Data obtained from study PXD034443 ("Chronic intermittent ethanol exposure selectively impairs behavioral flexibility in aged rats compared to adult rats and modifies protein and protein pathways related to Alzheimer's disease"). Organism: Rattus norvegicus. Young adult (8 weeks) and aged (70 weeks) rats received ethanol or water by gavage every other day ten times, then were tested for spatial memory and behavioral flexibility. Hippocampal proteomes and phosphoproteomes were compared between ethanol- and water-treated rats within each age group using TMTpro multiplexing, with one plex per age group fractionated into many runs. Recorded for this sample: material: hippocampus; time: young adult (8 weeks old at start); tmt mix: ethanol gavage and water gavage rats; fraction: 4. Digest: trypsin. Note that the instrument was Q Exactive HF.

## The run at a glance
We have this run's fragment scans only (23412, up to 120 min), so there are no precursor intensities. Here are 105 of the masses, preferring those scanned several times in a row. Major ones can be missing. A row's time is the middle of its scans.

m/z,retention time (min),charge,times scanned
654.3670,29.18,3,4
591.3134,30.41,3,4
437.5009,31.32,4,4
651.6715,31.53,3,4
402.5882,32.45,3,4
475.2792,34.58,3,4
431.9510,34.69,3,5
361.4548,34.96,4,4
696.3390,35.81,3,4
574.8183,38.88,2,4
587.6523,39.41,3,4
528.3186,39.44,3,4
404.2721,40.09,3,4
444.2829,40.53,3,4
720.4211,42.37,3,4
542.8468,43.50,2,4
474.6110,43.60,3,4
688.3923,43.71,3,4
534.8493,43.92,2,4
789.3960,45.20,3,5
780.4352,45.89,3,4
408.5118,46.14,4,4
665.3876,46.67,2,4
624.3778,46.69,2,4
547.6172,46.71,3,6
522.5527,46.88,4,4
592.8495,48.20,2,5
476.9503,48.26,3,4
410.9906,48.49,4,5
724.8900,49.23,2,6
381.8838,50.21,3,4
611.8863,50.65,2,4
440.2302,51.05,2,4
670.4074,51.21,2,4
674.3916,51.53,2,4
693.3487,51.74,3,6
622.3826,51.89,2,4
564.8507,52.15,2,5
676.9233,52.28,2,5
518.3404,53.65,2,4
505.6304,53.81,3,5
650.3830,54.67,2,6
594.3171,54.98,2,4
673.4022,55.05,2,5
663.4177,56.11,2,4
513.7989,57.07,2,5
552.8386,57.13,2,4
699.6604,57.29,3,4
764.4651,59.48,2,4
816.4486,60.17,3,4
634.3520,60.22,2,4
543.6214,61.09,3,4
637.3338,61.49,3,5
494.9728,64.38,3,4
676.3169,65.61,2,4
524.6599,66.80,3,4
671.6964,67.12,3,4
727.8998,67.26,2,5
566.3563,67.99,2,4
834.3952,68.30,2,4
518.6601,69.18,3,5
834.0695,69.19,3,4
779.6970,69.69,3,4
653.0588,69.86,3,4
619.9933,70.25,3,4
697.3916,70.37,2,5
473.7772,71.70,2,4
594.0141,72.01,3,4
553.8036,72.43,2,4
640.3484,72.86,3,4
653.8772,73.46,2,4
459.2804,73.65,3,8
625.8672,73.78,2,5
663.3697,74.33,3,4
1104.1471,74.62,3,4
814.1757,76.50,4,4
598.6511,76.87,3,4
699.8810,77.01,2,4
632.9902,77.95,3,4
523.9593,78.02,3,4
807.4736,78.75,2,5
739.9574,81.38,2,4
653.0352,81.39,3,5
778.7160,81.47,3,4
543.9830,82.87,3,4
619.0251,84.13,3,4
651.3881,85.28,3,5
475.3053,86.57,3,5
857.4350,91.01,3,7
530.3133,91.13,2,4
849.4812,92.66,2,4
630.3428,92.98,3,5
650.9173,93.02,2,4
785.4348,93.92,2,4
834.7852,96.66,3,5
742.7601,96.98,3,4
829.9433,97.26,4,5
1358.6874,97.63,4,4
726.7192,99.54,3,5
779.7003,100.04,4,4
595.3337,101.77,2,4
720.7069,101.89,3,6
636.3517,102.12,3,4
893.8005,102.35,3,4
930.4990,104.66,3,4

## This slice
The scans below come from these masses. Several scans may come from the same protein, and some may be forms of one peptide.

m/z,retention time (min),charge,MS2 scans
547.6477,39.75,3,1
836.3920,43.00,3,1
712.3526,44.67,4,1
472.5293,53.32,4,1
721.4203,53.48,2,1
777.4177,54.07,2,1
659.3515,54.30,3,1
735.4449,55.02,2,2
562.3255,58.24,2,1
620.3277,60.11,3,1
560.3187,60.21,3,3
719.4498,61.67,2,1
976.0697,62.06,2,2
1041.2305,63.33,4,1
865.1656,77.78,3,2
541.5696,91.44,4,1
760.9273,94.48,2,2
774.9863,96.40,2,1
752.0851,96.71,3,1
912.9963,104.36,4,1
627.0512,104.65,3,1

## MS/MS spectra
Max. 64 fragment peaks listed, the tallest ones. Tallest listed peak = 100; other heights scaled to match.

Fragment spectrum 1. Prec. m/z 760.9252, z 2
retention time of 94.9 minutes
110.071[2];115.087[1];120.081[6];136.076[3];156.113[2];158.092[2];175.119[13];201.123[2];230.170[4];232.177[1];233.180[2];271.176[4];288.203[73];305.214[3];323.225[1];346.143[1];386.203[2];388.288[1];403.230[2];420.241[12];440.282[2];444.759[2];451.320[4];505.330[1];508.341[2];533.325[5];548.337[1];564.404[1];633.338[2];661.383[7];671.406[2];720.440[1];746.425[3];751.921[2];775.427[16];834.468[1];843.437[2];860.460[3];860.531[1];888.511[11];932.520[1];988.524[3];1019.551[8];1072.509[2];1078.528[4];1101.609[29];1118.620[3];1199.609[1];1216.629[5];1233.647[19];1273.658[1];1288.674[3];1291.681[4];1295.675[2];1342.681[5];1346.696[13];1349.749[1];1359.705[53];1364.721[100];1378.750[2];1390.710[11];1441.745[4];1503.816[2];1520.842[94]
Ranked matches:
  (+304.21)-DLQNLMVDLR [firm]
Fragment ions: 158.092 (y1-NH3), 175.119 (y1), 271.176 (y2-NH3), 288.203 (y2), 305.214 (intact tag), 346.143 (internal MVD), 386.203 (y3-NH3), 403.230 (y3), 420.241 (b1), 505.330 (a2), 533.325 (b2), 633.338 (y5), 661.383 (b3), 746.425 (y6), 751.921 (prec-H2O²⁺), 775.427 (b4), 843.437 (y7-NH3), 860.460 (y7), 888.511 (b5), 988.524 (y8), 1019.551 (b6), 1101.609 (y9), 1118.620 (b7), 1216.629 (b8-NH3), 1233.647 (b8), 1520.842 (prec)

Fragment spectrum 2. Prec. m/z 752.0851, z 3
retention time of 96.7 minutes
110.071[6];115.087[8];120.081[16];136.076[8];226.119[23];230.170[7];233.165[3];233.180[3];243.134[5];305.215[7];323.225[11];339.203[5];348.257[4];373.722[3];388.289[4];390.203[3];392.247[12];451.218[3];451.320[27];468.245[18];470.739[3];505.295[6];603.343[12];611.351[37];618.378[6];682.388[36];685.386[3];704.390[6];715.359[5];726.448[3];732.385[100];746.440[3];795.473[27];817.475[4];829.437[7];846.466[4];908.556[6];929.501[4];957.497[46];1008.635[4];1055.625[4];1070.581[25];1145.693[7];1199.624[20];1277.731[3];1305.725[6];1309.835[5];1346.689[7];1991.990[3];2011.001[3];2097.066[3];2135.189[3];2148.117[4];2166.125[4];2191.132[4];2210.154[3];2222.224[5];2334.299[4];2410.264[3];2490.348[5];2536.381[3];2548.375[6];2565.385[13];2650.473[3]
Ranked matches:
  (+304.21)-SPNEPQLEFILAC(+57.02)K(+304.21) [firm]
Fragment ions: 120.081 (F immonium), 226.119 (internal PQ), 243.134 (internal LE), 305.215 (intact tag), 339.203 (internal PQL), 390.203 (internal LEF), 392.247 (b1), 451.320 (y1), 468.245 (internal EPQL), 603.343 (b3), 611.351 (y2), 682.388 (y3), 704.390 (a4), 715.359 (b4-NH3), 732.385 (b4), 795.473 (y4), 829.437 (b5), 908.556 (y5), 929.501 (a6), 957.497 (b6), 1055.625 (y6), 1070.581 (b7), 1199.624 (b8), 1346.689 (b9)

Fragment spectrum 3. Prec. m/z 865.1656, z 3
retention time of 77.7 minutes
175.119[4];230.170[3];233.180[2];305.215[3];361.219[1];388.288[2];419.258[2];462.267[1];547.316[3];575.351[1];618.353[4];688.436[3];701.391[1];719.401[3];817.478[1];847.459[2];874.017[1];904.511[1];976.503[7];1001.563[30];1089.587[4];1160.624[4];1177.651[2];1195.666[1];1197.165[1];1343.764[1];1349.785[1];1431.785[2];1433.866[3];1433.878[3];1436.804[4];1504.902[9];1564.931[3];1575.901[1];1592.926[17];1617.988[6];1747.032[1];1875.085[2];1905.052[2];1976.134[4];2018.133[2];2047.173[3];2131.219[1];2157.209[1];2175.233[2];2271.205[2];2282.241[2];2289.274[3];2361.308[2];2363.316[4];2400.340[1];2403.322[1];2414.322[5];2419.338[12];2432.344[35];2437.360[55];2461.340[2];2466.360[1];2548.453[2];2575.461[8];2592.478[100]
Ranked matches:
  (+304.21)-NQATQEIAK(+304.21)PSELLTSVR [firm]
Fragment ions: 175.119 (y1), 305.215 (intact tag), 361.219 (y3), 419.258 (b1), 462.267 (y4), 547.316 (b2), 575.351 (y5), 618.353 (b3), 688.436 (y6), 701.391 (b4-H2O), 719.401 (b4), 817.478 (y7), 847.459 (b5), 874.017 (y13²⁺), 904.511 (y8), 976.503 (b6), 1001.563 (y9), 1089.587 (b7), 1160.624 (b8), 1433.866 (y10), 1504.902 (y11), 1564.931 (a9), 1575.901 (b9-NH3), 1592.926 (b9), 1617.988 (y12), 1747.032 (y13), 1875.085 (y14), 1976.134 (y15), 2047.173 (y16), 2157.209 (y17-H2O), 2175.233 (y17)

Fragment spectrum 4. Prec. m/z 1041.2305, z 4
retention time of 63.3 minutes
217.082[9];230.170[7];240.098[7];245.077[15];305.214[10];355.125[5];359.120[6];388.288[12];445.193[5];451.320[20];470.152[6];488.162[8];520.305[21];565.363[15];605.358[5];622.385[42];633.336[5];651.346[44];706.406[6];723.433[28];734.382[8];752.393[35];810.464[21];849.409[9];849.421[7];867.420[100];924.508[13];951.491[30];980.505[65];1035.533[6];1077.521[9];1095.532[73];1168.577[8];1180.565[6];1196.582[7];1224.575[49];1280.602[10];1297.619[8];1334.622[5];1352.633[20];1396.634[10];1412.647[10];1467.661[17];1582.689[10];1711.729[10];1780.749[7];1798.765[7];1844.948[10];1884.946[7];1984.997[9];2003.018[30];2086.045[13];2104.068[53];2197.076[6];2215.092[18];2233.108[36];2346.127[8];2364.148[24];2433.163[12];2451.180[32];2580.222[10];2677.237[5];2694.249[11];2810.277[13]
Ranked matches:
  (+304.21)-GGTMTDLDEQDDESMETTGK(+304.21)DEDENSTGNK(+304.21) [firm]
Fragment ions: 217.082 (internal TD), 245.077 (internal DE), 305.214 (intact tag), 359.120 (internal QDD), 445.193 (internal TDLD), 451.320 (y1), 488.162 (internal DEQD), 520.305 (b3), 565.363 (y2), 605.358 (y3-NH3), 622.385 (y3), 633.336 (b4-H2O), 651.346 (b4), 706.406 (y4-NH3), 723.433 (y4), 734.382 (b5-H2O), 752.393 (b5), 810.464 (y5), 849.409 (b6-H2O), 867.420 (b6), 924.508 (y6), 951.491 (y12²⁺), 980.505 (b7), 1035.533 (y7-H2O), 1077.521 (b8-H2O), 1095.532 (b8), 1168.577 (y8), 1196.582 (a9), 1224.575 (b9), 1280.602 (y9-NH3), 1297.619 (y9), 1334.622 (b10-H2O), 1352.633 (b10), 1396.634 (y20-H2O²⁺), 1412.647 (y10), 1467.661 (b11), 1582.689 (b12), 1711.729 (b13), 1780.749 (b14-H2O), 1798.765 (b14), 1844.948 (y11), 1884.946 (y12-NH3), 1984.997 (y13-H2O), 2003.018 (y13), 2086.045 (y14-H2O), 2104.068 (y14), 2215.092 (y15-H2O), 2233.108 (y15), 2346.127 (y16-H2O), 2364.148 (y16), 2433.163 (y17-H2O), 2451.180 (y17), 2580.222 (y18), 2677.237 (y19-H2O), 2810.277 (y20)

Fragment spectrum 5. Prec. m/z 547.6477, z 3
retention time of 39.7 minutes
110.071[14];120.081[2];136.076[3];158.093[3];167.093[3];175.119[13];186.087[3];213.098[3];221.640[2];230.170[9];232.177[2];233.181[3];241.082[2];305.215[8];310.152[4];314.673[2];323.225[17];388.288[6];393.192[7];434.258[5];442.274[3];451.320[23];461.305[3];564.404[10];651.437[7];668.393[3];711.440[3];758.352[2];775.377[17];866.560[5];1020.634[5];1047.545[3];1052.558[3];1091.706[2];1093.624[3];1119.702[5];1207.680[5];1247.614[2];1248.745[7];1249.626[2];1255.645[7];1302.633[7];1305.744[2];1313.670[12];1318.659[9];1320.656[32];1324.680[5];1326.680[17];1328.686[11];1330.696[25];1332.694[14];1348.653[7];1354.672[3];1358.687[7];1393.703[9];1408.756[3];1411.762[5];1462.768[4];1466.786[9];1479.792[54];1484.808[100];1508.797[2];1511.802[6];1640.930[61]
Ranked matches:
  (+304.21)-EK(+304.21)PGVESMR [good]
Fragment ions: 158.093 (y1-NH3), 175.119 (y1), 305.215 (intact tag), 393.192 (y3), 434.258 (b1), 668.393 (b7²⁺), 758.352 (y7-NH3), 775.377 (y7), 866.560 (b2), 1020.634 (b4), 1091.706 (a5), 1119.702 (b5), 1207.680 (y8), 1248.745 (b6), 1640.930 (prec)

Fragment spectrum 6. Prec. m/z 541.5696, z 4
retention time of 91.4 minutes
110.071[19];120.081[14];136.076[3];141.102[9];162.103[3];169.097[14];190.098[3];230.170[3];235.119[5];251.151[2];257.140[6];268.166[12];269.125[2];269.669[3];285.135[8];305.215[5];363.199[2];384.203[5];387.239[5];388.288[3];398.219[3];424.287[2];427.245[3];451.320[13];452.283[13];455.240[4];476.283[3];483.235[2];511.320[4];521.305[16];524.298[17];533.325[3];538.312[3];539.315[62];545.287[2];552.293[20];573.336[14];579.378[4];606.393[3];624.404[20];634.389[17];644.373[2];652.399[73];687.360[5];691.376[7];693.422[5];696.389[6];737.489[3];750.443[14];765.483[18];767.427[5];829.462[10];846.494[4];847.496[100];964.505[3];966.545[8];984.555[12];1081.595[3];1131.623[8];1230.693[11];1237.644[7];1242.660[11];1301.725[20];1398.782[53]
Ranked matches:
  (+304.21)-FSILPAVFHPGNQK(+304.21) [firm]
Fragment ions: 110.071 (H immonium), 120.081 (F immonium), 141.102 (internal PA-CO), 169.097 (internal PA), 235.119 (internal HP), 257.140 (internal FH-CO), 268.166 (internal PAV), 269.125 (internal PGN), 285.135 (internal FH), 305.215 (intact tag), 384.203 (internal VFH), 424.287 (a1), 451.320 (y1), 452.283 (b1), 455.240 (internal AVFH), 511.320 (a2), 521.305 (b2-H2O), 539.315 (b2), 552.293 (internal PAVFH), 579.378 (y2), 624.404 (a3), 634.389 (b3-H2O), 652.399 (b3), 691.376 (y10-NH3²⁺), 693.422 (y3), 737.489 (a4), 750.443 (y4), 765.483 (b4), 847.496 (y5), 984.555 (y6), 1131.623 (y7), 1230.693 (y8), 1301.725 (y9), 1398.782 (y10)

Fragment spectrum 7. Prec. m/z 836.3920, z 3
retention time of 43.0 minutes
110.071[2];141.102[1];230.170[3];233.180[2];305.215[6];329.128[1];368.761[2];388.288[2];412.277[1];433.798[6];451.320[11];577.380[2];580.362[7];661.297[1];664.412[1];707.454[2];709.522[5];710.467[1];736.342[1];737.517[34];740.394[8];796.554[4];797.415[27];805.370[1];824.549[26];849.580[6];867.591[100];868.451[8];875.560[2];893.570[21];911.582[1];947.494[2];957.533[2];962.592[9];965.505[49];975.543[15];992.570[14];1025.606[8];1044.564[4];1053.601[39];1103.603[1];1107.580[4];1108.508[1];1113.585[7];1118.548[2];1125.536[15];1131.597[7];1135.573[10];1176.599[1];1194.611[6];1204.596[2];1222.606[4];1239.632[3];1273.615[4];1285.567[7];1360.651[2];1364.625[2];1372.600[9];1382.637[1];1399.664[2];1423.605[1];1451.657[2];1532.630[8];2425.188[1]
Ranked matches:
  (+304.21)-K(+304.21)SC(+47.98)C(+57.02)SC(+57.02)C(+57.02)PAGC(+57.02)EK(+304.21) [good]
Fragment ions: 305.215 (intact tag), 329.128 (internal C(+57.02)PA), 451.320 (y1), 580.362 (y2), 709.522 (a1), 737.517 (b1), 740.394 (y3), 796.554 (a2), 797.415 (y4), 824.549 (b2), 868.451 (y5), 947.494 (y6-H2O), 957.533 (b3-H2O), 965.505 (y6), 975.543 (b3), 1107.580 (a4), 1108.508 (y7-NH3), 1118.548 (b4-NH3), 1125.536 (y7), 1135.573 (b4), 1194.611 (a5), 1204.596 (b5-H2O), 1222.606 (b5), 1285.567 (y8), 1364.625 (b6-H2O), 1372.600 (y9), 1382.637 (b6), 1532.630 (y10)

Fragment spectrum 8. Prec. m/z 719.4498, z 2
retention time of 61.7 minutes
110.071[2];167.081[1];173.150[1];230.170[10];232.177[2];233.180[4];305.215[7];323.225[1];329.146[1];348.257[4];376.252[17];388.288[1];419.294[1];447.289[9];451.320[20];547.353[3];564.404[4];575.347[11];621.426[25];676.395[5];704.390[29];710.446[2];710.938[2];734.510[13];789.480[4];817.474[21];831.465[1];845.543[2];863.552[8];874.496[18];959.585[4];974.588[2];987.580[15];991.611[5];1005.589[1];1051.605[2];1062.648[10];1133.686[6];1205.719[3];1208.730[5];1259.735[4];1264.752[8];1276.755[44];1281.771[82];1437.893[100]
Ranked matches:
  (+304.21)-AAQEIGIK(+304.21) [good]
  (+304.21)-AAQELGIK(+304.21) [speculative]
The I/L forms fit the peaks equally well.
Fragment ions for the first candidate: 305.215 (intact tag), 329.146 (internal AQE), 348.257 (a1), 376.252 (b1), 419.294 (a2), 447.289 (b2), 451.320 (y1), 547.353 (a3), 564.404 (y2), 575.347 (b3), 621.426 (y3), 676.395 (a4), 704.390 (b4), 710.446 (prec-H2O²⁺), 710.938 (prec-NH3²⁺), 734.510 (y4), 789.480 (a5), 817.474 (b5), 845.543 (y5-H2O), 863.552 (y5), 874.496 (b6), 959.585 (a7), 974.588 (y6-NH3), 987.580 (b7), 991.611 (y6), 1062.648 (y7), 1437.893 (prec)

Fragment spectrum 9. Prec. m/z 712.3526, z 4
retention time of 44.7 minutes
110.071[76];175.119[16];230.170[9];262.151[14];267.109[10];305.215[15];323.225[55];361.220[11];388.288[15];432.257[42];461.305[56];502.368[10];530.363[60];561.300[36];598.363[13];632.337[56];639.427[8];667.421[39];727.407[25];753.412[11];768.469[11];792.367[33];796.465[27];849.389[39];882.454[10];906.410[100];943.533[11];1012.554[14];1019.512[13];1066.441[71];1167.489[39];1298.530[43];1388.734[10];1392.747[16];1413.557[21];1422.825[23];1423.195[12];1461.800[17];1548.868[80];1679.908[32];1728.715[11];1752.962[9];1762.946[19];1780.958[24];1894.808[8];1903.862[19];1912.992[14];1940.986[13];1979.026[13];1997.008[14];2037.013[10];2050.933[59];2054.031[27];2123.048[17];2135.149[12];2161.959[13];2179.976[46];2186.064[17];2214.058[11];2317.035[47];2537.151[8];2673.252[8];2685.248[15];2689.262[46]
Ranked matches:
  (+304.21)-PK(+304.21)HEFSVDMTC(+57.02)GGC(+57.02)AEAVSR [firm]
Fragment ions: 110.071 (H immonium), 175.119 (y1), 262.151 (y2), 267.109 (internal HE), 305.215 (intact tag), 361.220 (y3), 432.257 (y4), 561.300 (y5), 632.337 (y6), 792.367 (y7), 849.389 (y8), 906.410 (y9), 1019.512 (b13-NH3²⁺), 1066.441 (y10), 1167.489 (y11), 1298.530 (y12), 1413.557 (y13), 1548.868 (b8), 1679.908 (b9), 1728.715 (y16-H2O), 1752.962 (a10), 1762.946 (b10-H2O), 1780.958 (b10), 1912.992 (a11), 1940.986 (b11), 2037.013 (b13-H2O)

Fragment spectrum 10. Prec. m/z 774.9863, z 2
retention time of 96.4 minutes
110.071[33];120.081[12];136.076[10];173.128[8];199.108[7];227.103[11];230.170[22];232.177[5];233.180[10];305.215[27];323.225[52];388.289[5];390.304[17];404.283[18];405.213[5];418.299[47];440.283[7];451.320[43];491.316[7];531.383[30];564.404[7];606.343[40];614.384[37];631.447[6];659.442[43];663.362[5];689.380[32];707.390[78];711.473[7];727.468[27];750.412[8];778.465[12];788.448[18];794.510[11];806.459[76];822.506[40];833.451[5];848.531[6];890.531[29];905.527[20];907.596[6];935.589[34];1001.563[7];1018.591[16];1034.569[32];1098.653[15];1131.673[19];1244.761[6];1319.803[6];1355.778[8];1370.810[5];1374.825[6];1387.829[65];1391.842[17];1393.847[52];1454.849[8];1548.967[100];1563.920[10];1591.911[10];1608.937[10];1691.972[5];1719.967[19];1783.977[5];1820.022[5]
Ranked matches:
  (+304.21)-LLQYLYK(+304.21) [firm]
Fragment ions: 136.076 (Y immonium), 305.215 (intact tag), 390.304 (a1), 405.213 (internal LQY), 418.299 (b1), 451.320 (y1), 531.383 (b2), 614.384 (y2), 631.447 (a3), 659.442 (b3), 727.468 (y3), 794.510 (a4), 822.506 (b4), 890.531 (y4), 907.596 (a5), 935.589 (b5), 1001.563 (y5-NH3), 1018.591 (y5), 1098.653 (b6), 1131.673 (y6), 1548.967 (prec)

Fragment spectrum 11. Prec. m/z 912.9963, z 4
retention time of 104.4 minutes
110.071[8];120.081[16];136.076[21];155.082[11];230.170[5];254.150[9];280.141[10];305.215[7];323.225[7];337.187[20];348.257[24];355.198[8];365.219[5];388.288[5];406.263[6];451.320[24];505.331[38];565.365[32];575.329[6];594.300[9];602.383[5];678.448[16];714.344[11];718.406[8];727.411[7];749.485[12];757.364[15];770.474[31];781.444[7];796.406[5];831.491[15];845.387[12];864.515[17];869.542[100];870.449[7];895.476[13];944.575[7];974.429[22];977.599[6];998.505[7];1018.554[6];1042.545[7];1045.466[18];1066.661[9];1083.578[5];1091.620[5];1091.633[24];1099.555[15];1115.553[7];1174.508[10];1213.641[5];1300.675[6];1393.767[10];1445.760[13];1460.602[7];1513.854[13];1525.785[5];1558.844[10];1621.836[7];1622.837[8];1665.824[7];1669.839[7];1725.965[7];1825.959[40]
Ranked matches:
  (+304.21)-TVPPAVPGVTFLSGGQSEEEASINLN(+0.98)AINK(+304.21) [good]
Fragment ions: 120.081 (F immonium), 254.150 (internal VPG), 305.215 (intact tag), 355.198 (internal PGVT), 365.219 (internal VPPA), 406.263 (b1), 451.320 (y1), 505.331 (b2), 565.365 (y2), 602.383 (b3), 678.448 (y3), 749.485 (y4), 770.474 (b5), 864.515 (y5), 869.542 (b6), 977.599 (y6), 1091.633 (y7)

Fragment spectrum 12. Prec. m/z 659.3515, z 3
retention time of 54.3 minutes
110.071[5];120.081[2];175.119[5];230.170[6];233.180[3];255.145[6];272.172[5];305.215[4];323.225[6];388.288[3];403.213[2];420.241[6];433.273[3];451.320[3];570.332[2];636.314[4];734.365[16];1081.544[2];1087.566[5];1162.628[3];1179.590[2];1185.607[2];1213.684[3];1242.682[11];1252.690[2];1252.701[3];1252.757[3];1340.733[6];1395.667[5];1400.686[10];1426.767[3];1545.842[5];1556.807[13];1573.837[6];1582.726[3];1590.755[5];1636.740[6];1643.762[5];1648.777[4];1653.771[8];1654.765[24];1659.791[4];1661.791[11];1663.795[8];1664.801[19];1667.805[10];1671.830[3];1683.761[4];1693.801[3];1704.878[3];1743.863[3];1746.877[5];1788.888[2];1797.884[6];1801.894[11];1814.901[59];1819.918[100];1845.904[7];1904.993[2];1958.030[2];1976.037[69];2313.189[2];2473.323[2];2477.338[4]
Ranked matches:
  (+304.21)-DSESSK(+304.21)PSFMPR [firm]
Fragment ions: 120.081 (F immonium), 175.119 (y1), 255.145 (y2-NH3), 272.172 (y2), 305.215 (intact tag), 403.213 (y3), 420.241 (b1), 636.314 (b3), 734.365 (y6), 1242.682 (b6), 1340.733 (y9), 1426.767 (b8), 1545.842 (a9), 1556.807 (y11), 1573.837 (b9), 1704.878 (b10), 1976.037 (prec)

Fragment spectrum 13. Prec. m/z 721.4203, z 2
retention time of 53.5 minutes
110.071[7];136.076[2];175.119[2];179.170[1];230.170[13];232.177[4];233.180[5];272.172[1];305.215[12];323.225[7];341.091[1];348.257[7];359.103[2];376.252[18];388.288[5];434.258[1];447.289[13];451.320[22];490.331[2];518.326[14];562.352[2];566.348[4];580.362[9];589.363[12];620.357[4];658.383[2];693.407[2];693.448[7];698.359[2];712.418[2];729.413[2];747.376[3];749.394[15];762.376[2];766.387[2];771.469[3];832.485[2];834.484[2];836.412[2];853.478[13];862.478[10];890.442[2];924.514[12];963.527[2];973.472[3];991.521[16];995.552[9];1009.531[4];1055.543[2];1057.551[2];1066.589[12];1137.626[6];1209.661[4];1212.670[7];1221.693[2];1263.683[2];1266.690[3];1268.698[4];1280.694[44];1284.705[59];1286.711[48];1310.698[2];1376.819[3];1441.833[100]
Ranked matches:
  (+304.21)-AAAAC(+57.02)LEK(+304.21) [firm]
Fragment ions: 305.215 (intact tag), 348.257 (a1), 376.252 (b1), 447.289 (b2), 451.320 (y1), 490.331 (a3), 518.326 (b3), 562.352 (y2-H2O), 580.362 (y2), 589.363 (b4), 693.448 (y3), 712.418 (prec-H2O²⁺), 749.394 (b5), 834.484 (a6), 853.478 (y4), 862.478 (b6), 924.514 (y5), 963.527 (a7), 991.521 (b7), 995.552 (y6), 1066.589 (y7), 1441.833 (prec)

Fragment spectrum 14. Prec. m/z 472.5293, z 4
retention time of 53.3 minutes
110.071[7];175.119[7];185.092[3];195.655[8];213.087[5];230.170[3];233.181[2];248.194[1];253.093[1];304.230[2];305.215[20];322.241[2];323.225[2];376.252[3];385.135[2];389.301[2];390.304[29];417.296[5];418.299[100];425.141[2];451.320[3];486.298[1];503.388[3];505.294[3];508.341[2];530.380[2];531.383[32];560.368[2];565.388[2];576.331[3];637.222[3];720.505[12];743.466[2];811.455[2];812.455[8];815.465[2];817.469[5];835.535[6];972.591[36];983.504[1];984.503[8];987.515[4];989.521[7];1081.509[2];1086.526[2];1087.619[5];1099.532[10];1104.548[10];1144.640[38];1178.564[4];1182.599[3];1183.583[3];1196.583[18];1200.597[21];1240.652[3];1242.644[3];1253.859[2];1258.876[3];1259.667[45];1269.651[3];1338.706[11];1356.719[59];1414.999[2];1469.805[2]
Ranked matches:
  (+304.21)-ILPDGDHDLK(+304.21)R [firm]
Fragment ions: 110.071 (H immonium), 175.119 (y1), 185.092 (internal PD-CO), 213.087 (internal PD), 253.093 (internal DH), 305.215 (intact tag), 385.135 (internal PDGD), 390.304 (a1), 418.299 (b1), 425.141 (internal DGDH), 503.388 (a2), 531.383 (b2), 637.222 (internal PDGDHD), 720.505 (y3), 743.466 (b4), 835.535 (y4), 972.591 (y5), 1087.619 (y6), 1144.640 (y7), 1242.644 (y8-NH3), 1259.667 (y8), 1338.706 (y9-H2O), 1356.719 (y9), 1469.805 (y10)

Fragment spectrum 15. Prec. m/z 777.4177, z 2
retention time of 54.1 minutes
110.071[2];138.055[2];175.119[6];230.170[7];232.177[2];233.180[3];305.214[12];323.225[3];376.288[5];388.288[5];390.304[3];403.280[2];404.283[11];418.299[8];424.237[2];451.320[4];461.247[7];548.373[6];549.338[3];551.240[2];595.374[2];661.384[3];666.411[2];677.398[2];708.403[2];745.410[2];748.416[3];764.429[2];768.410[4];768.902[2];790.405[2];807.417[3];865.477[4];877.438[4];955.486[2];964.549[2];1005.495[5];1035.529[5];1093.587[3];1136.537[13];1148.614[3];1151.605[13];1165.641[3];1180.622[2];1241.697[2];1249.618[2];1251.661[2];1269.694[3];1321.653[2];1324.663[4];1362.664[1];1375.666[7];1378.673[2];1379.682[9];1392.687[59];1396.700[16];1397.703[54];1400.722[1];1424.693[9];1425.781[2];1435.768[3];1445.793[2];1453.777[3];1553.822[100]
Ranked matches:
  (+304.21)-LMQSTVESAQR [firm]
Fragment ions: 175.119 (y1), 305.214 (intact tag), 390.304 (a1), 418.299 (b1), 461.247 (y4), 549.338 (b2), 677.398 (b3), 764.429 (b4), 768.410 (prec-H2O²⁺), 768.902 (prec-NH3²⁺), 790.405 (y7), 865.477 (b5), 877.438 (y8), 964.549 (b6), 1005.495 (y9), 1093.587 (b7), 1136.537 (y10), 1180.622 (b8), 1251.661 (b9), 1553.822 (prec)

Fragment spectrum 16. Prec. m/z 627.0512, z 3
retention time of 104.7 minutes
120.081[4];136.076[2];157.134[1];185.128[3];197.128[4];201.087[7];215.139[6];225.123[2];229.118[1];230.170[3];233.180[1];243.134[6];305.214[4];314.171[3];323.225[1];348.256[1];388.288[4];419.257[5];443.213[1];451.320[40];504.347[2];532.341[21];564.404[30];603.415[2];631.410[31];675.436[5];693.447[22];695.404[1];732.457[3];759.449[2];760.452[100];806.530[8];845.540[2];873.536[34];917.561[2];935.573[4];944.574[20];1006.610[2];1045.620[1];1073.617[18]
Ranked matches:
  (+304.21)-NLVELAELELK(+304.21) [firm]
Fragment ions: 157.134 (internal LA-CO), 185.128 (internal LA), 201.087 (internal AE), 215.139 (internal EL-CO), 225.123 (internal EL-H2O), 229.118 (internal VE), 243.134 (internal EL), 305.214 (intact tag), 314.171 (internal ELA), 419.257 (b1), 443.213 (internal ELAE), 451.320 (y1), 504.347 (a2), 532.341 (b2), 564.404 (y2), 603.415 (a3), 631.410 (b3), 675.436 (y3-H2O), 693.447 (y3), 732.457 (a4), 760.452 (b4), 806.530 (y4), 845.540 (a5), 873.536 (b5), 917.561 (y5-H2O), 935.573 (y5), 944.574 (b6), 1006.610 (y6), 1045.620 (a7), 1073.617 (b7)

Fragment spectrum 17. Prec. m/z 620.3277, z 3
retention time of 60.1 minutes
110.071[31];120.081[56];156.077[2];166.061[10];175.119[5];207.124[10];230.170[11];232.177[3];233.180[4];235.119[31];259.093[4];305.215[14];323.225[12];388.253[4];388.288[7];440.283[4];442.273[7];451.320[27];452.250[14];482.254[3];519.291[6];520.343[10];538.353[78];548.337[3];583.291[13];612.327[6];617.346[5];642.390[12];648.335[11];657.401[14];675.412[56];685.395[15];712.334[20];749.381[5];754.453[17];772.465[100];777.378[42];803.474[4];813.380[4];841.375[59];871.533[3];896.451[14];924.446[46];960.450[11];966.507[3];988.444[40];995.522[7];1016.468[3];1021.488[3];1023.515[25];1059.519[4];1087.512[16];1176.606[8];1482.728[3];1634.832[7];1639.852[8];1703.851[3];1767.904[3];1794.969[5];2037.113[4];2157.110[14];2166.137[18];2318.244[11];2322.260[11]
Ranked matches:
  (+304.21)-M(+15.99)MEEFVPHSK(+304.21) [firm]
Fragment ions: 110.071 (H immonium), 120.081 (F immonium), 207.124 (internal PH-CO), 235.119 (internal PH), 259.093 (internal EE), 305.215 (intact tag), 451.320 (y1), 452.250 (b1), 519.291 (b2-CH4SO), 520.343 (y2-H2O), 538.353 (y2), 583.291 (b2), 648.335 (b3-CH4SO), 657.401 (y3-H2O), 675.412 (y3), 712.334 (b3), 754.453 (y4-H2O), 772.465 (y4), 777.378 (b4-CH4SO), 813.380 (a4), 841.375 (b4), 871.533 (y5), 924.446 (b5-CH4SO), 960.450 (a5), 988.444 (b5), 1023.515 (b6-CH4SO), 1059.519 (a6), 1087.512 (b6)

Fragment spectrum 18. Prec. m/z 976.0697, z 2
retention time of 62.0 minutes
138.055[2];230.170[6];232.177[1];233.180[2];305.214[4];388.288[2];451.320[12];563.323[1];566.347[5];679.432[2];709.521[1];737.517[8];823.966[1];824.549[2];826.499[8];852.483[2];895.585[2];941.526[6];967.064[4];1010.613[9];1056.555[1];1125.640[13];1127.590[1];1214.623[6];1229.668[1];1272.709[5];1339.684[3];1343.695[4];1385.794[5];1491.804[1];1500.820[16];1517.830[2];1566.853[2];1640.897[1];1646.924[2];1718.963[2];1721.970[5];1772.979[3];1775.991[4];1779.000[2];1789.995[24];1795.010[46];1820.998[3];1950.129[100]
Ranked matches:
  (+304.21)-K(+304.21)SADDFIDK(+304.21) [firm]
Fragment ions: 305.214 (intact tag), 451.320 (y1), 563.323 (b5²⁺), 566.347 (y2), 679.432 (y3), 709.521 (a1), 737.517 (b1), 824.549 (b2), 826.499 (y4), 895.585 (b3), 941.526 (y5), 967.064 (prec-H2O²⁺), 1010.613 (b4), 1056.555 (y6), 1125.640 (b5), 1127.590 (y7), 1214.623 (y8), 1272.709 (b6), 1385.794 (b7), 1500.820 (b8)

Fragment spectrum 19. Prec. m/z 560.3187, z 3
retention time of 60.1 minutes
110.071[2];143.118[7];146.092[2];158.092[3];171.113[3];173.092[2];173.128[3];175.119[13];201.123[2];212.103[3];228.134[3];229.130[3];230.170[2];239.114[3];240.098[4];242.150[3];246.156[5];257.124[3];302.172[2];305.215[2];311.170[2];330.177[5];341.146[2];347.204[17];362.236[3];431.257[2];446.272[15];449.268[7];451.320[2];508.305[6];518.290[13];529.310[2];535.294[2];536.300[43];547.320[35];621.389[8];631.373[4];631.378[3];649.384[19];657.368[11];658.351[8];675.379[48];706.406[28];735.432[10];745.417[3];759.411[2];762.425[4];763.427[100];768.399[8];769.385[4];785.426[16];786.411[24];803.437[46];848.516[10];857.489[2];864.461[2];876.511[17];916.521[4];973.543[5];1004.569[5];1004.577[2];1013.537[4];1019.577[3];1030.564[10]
Ranked matches:
  (+304.21)-GSSLGGLQQTVTAR [firm]
Fragment ions: 143.118 (internal LG-CO), 158.092 (y1-NH3), 171.113 (internal LG), 173.092 (internal TA), 173.128 (internal SL-CO), 175.119 (y1), 201.123 (internal SL), 228.134 (internal LGG), 229.130 (y2-NH3), 242.150 (internal LQ), 246.156 (y2), 257.124 (internal QQ), 302.172 (internal TVT), 305.215 (intact tag), 330.177 (y3-NH3), 347.204 (y3), 362.236 (b1), 431.257 (b2-H2O), 446.272 (y4), 449.268 (b2), 508.305 (a3), 518.290 (b3-H2O), 529.310 (y5-H2O), 536.300 (b3), 547.320 (y5), 621.389 (a4), 631.373 (b4-H2O), 649.384 (b4), 657.368 (y6-H2O), 658.351 (y6-NH3), 675.379 (y6), 706.406 (b5), 735.432 (a6), 745.417 (b6-H2O), 763.427 (b6), 785.426 (y7-H2O), 786.411 (y7-NH3), 803.437 (y7), 848.516 (a7), 876.511 (b7), 916.521 (y8), 973.543 (y9), 1004.569 (b8), 1013.537 (y10-NH3), 1030.564 (y10)

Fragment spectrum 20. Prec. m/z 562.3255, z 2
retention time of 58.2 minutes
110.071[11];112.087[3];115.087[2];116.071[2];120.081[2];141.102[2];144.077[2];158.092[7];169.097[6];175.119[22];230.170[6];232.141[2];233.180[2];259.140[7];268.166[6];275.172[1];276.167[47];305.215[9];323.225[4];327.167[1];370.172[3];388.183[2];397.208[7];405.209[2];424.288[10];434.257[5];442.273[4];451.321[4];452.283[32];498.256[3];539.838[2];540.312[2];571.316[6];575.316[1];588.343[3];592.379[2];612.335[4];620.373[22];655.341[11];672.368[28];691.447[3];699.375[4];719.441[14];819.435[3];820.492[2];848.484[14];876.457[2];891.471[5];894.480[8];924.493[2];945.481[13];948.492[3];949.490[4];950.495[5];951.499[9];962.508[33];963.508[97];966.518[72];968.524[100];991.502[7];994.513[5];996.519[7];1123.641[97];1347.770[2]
Ranked matches:
  (+304.21)-FPAVETR [firm]
Fragment ions: 112.087 (R-NH3 immonium), 120.081 (F immonium), 158.092 (y1-NH3), 175.119 (y1), 259.140 (y2-NH3), 268.166 (internal PAV), 276.167 (y2), 305.215 (intact tag), 388.183 (y3-NH3), 397.208 (internal PAVE), 405.209 (y3), 424.288 (a1), 452.283 (b1), 498.256 (internal PAVET), 575.316 (y5), 592.379 (a3), 620.373 (b3), 655.341 (y6-NH3), 672.368 (y6), 691.447 (a4), 719.441 (b4), 820.492 (a5), 848.484 (b5), 1123.641 (prec)

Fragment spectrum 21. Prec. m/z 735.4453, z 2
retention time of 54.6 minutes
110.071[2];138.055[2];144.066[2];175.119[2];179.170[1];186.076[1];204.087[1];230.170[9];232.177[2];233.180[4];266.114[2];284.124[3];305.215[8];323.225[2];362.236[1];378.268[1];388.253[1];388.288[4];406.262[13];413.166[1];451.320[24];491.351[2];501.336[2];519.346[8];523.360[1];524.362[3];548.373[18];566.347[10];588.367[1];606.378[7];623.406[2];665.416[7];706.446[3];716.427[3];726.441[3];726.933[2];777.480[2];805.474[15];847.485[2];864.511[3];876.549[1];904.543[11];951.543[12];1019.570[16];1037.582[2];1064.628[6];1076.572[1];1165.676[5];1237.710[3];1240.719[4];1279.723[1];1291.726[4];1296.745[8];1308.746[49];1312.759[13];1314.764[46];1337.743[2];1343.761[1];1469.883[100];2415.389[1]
Ranked matches:
  (+304.21)-TISQAVN(+0.98)K(+304.21) [firm]
Fragment ions: 305.215 (intact tag), 378.268 (a1), 406.262 (b1), 451.320 (y1), 491.351 (a2), 501.336 (b2-H2O), 519.346 (b2), 566.347 (y2), 588.367 (b3-H2O), 606.378 (b3), 665.416 (y3), 716.427 (b4-H2O), 726.441 (prec-H2O²⁺), 726.933 (prec-NH3²⁺), 777.480 (a5), 805.474 (b5), 847.485 (y5-NH3), 864.511 (y5), 876.549 (a6), 904.543 (b6), 951.543 (y6), 1019.570 (b7), 1064.628 (y7), 1469.883 (prec)

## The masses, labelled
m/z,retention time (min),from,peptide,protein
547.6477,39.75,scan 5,(+304.21)-EK(+304.21)PGVESMR,Nckap1
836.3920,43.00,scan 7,(+304.21)-K(+304.21)SC(+47.98)C(+57.02)SC(+57.02)C(+57.02)PAGC(+57.02)EK(+304.21),Mt3
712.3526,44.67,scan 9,(+304.21)-PK(+304.21)HEFSVDMTC(+57.02)GGC(+57.02)AEAVSR,Atox1
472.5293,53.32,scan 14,(+304.21)-ILPDGDHDLK(+304.21)R,Aldoa (or a close relative)
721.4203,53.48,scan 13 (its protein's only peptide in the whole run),(+304.21)-AAAAC(+57.02)LEK(+304.21),Unc45a (rests on one peptide)
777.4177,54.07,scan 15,(+304.21)-LMQSTVESAQR,Mthfd1
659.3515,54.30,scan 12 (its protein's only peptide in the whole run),(+304.21)-DSESSK(+304.21)PSFMPR,Hectd3 (rests on one peptide)
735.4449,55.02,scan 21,(+304.21)-TISQAVN(+0.98)K(+304.21),Nckap1
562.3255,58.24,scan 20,(+304.21)-FPAVETR,Nckap1
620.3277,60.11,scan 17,(+304.21)-M(+15.99)MEEFVPHSK(+304.21),Nckap1
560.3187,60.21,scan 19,(+304.21)-GSSLGGLQQTVTAR,Ptprs
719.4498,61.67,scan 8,(+304.21)-AAQEIGIK(+304.21),Mthfd1 (or a close relative)
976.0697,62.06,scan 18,(+304.21)-K(+304.21)SADDFIDK(+304.21),Nckap1
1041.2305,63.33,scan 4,(+304.21)-GGTMTDLDEQDDESMETTGK(+304.21)DEDENSTGNK(+304.21),Smarcc2
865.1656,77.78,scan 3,(+304.21)-NQATQEIAK(+304.21)PSELLTSVR,Nckap1
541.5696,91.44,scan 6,(+304.21)-FSILPAVFHPGNQK(+304.21),Ptprs
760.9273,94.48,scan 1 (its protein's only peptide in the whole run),(+304.21)-DLQNLMVDLR,Ccdc51 (rests on one peptide)
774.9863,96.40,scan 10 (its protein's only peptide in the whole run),(+304.21)-LLQYLYK(+304.21),Hspa13 (rests on one peptide)
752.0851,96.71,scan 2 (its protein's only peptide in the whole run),(+304.21)-SPNEPQLEFILAC(+57.02)K(+304.21),Inpp4b (rests on one peptide)
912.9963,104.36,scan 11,(+304.21)-TVPPAVPGVTFLSGGQSEEEASINLN(+0.98)AINK(+304.21),Aldoa
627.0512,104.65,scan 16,(+304.21)-NLVELAELELK(+304.21),Snx6

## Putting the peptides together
- Scans 3, 5, 17, 18, 20 and 21: 6 peptides of Nck-associated protein 1 (Nckap1, P55161). These scans cover residues 64-70, 192-201, 395-403, 636-643, 658-666 and 727-744 of its 1128 residues.
- Scans 6 and 19: 2 peptides of Receptor-type tyrosine-protein phosphatase S (Ptprs, Q64605). These scans cover residues 1078-1091 and 1188-1201 of its 1907 residues.
- Scans 8 and 15: 2 peptides of C-1-tetrahydrofolate synthase, cytoplasmic (Mthfd1, P27653). These scans cover residues 59-66 and 283-293 of its 935 residues. 1 of the peptides could also come from a close relative.
- Scans 11 and 14: 2 peptides of Fructose-bisphosphate aldolase A (Aldoa, P05065). These scans cover residues 191-201 and 260-289 of its 364 residues. 1 of the peptides could also come from a close relative.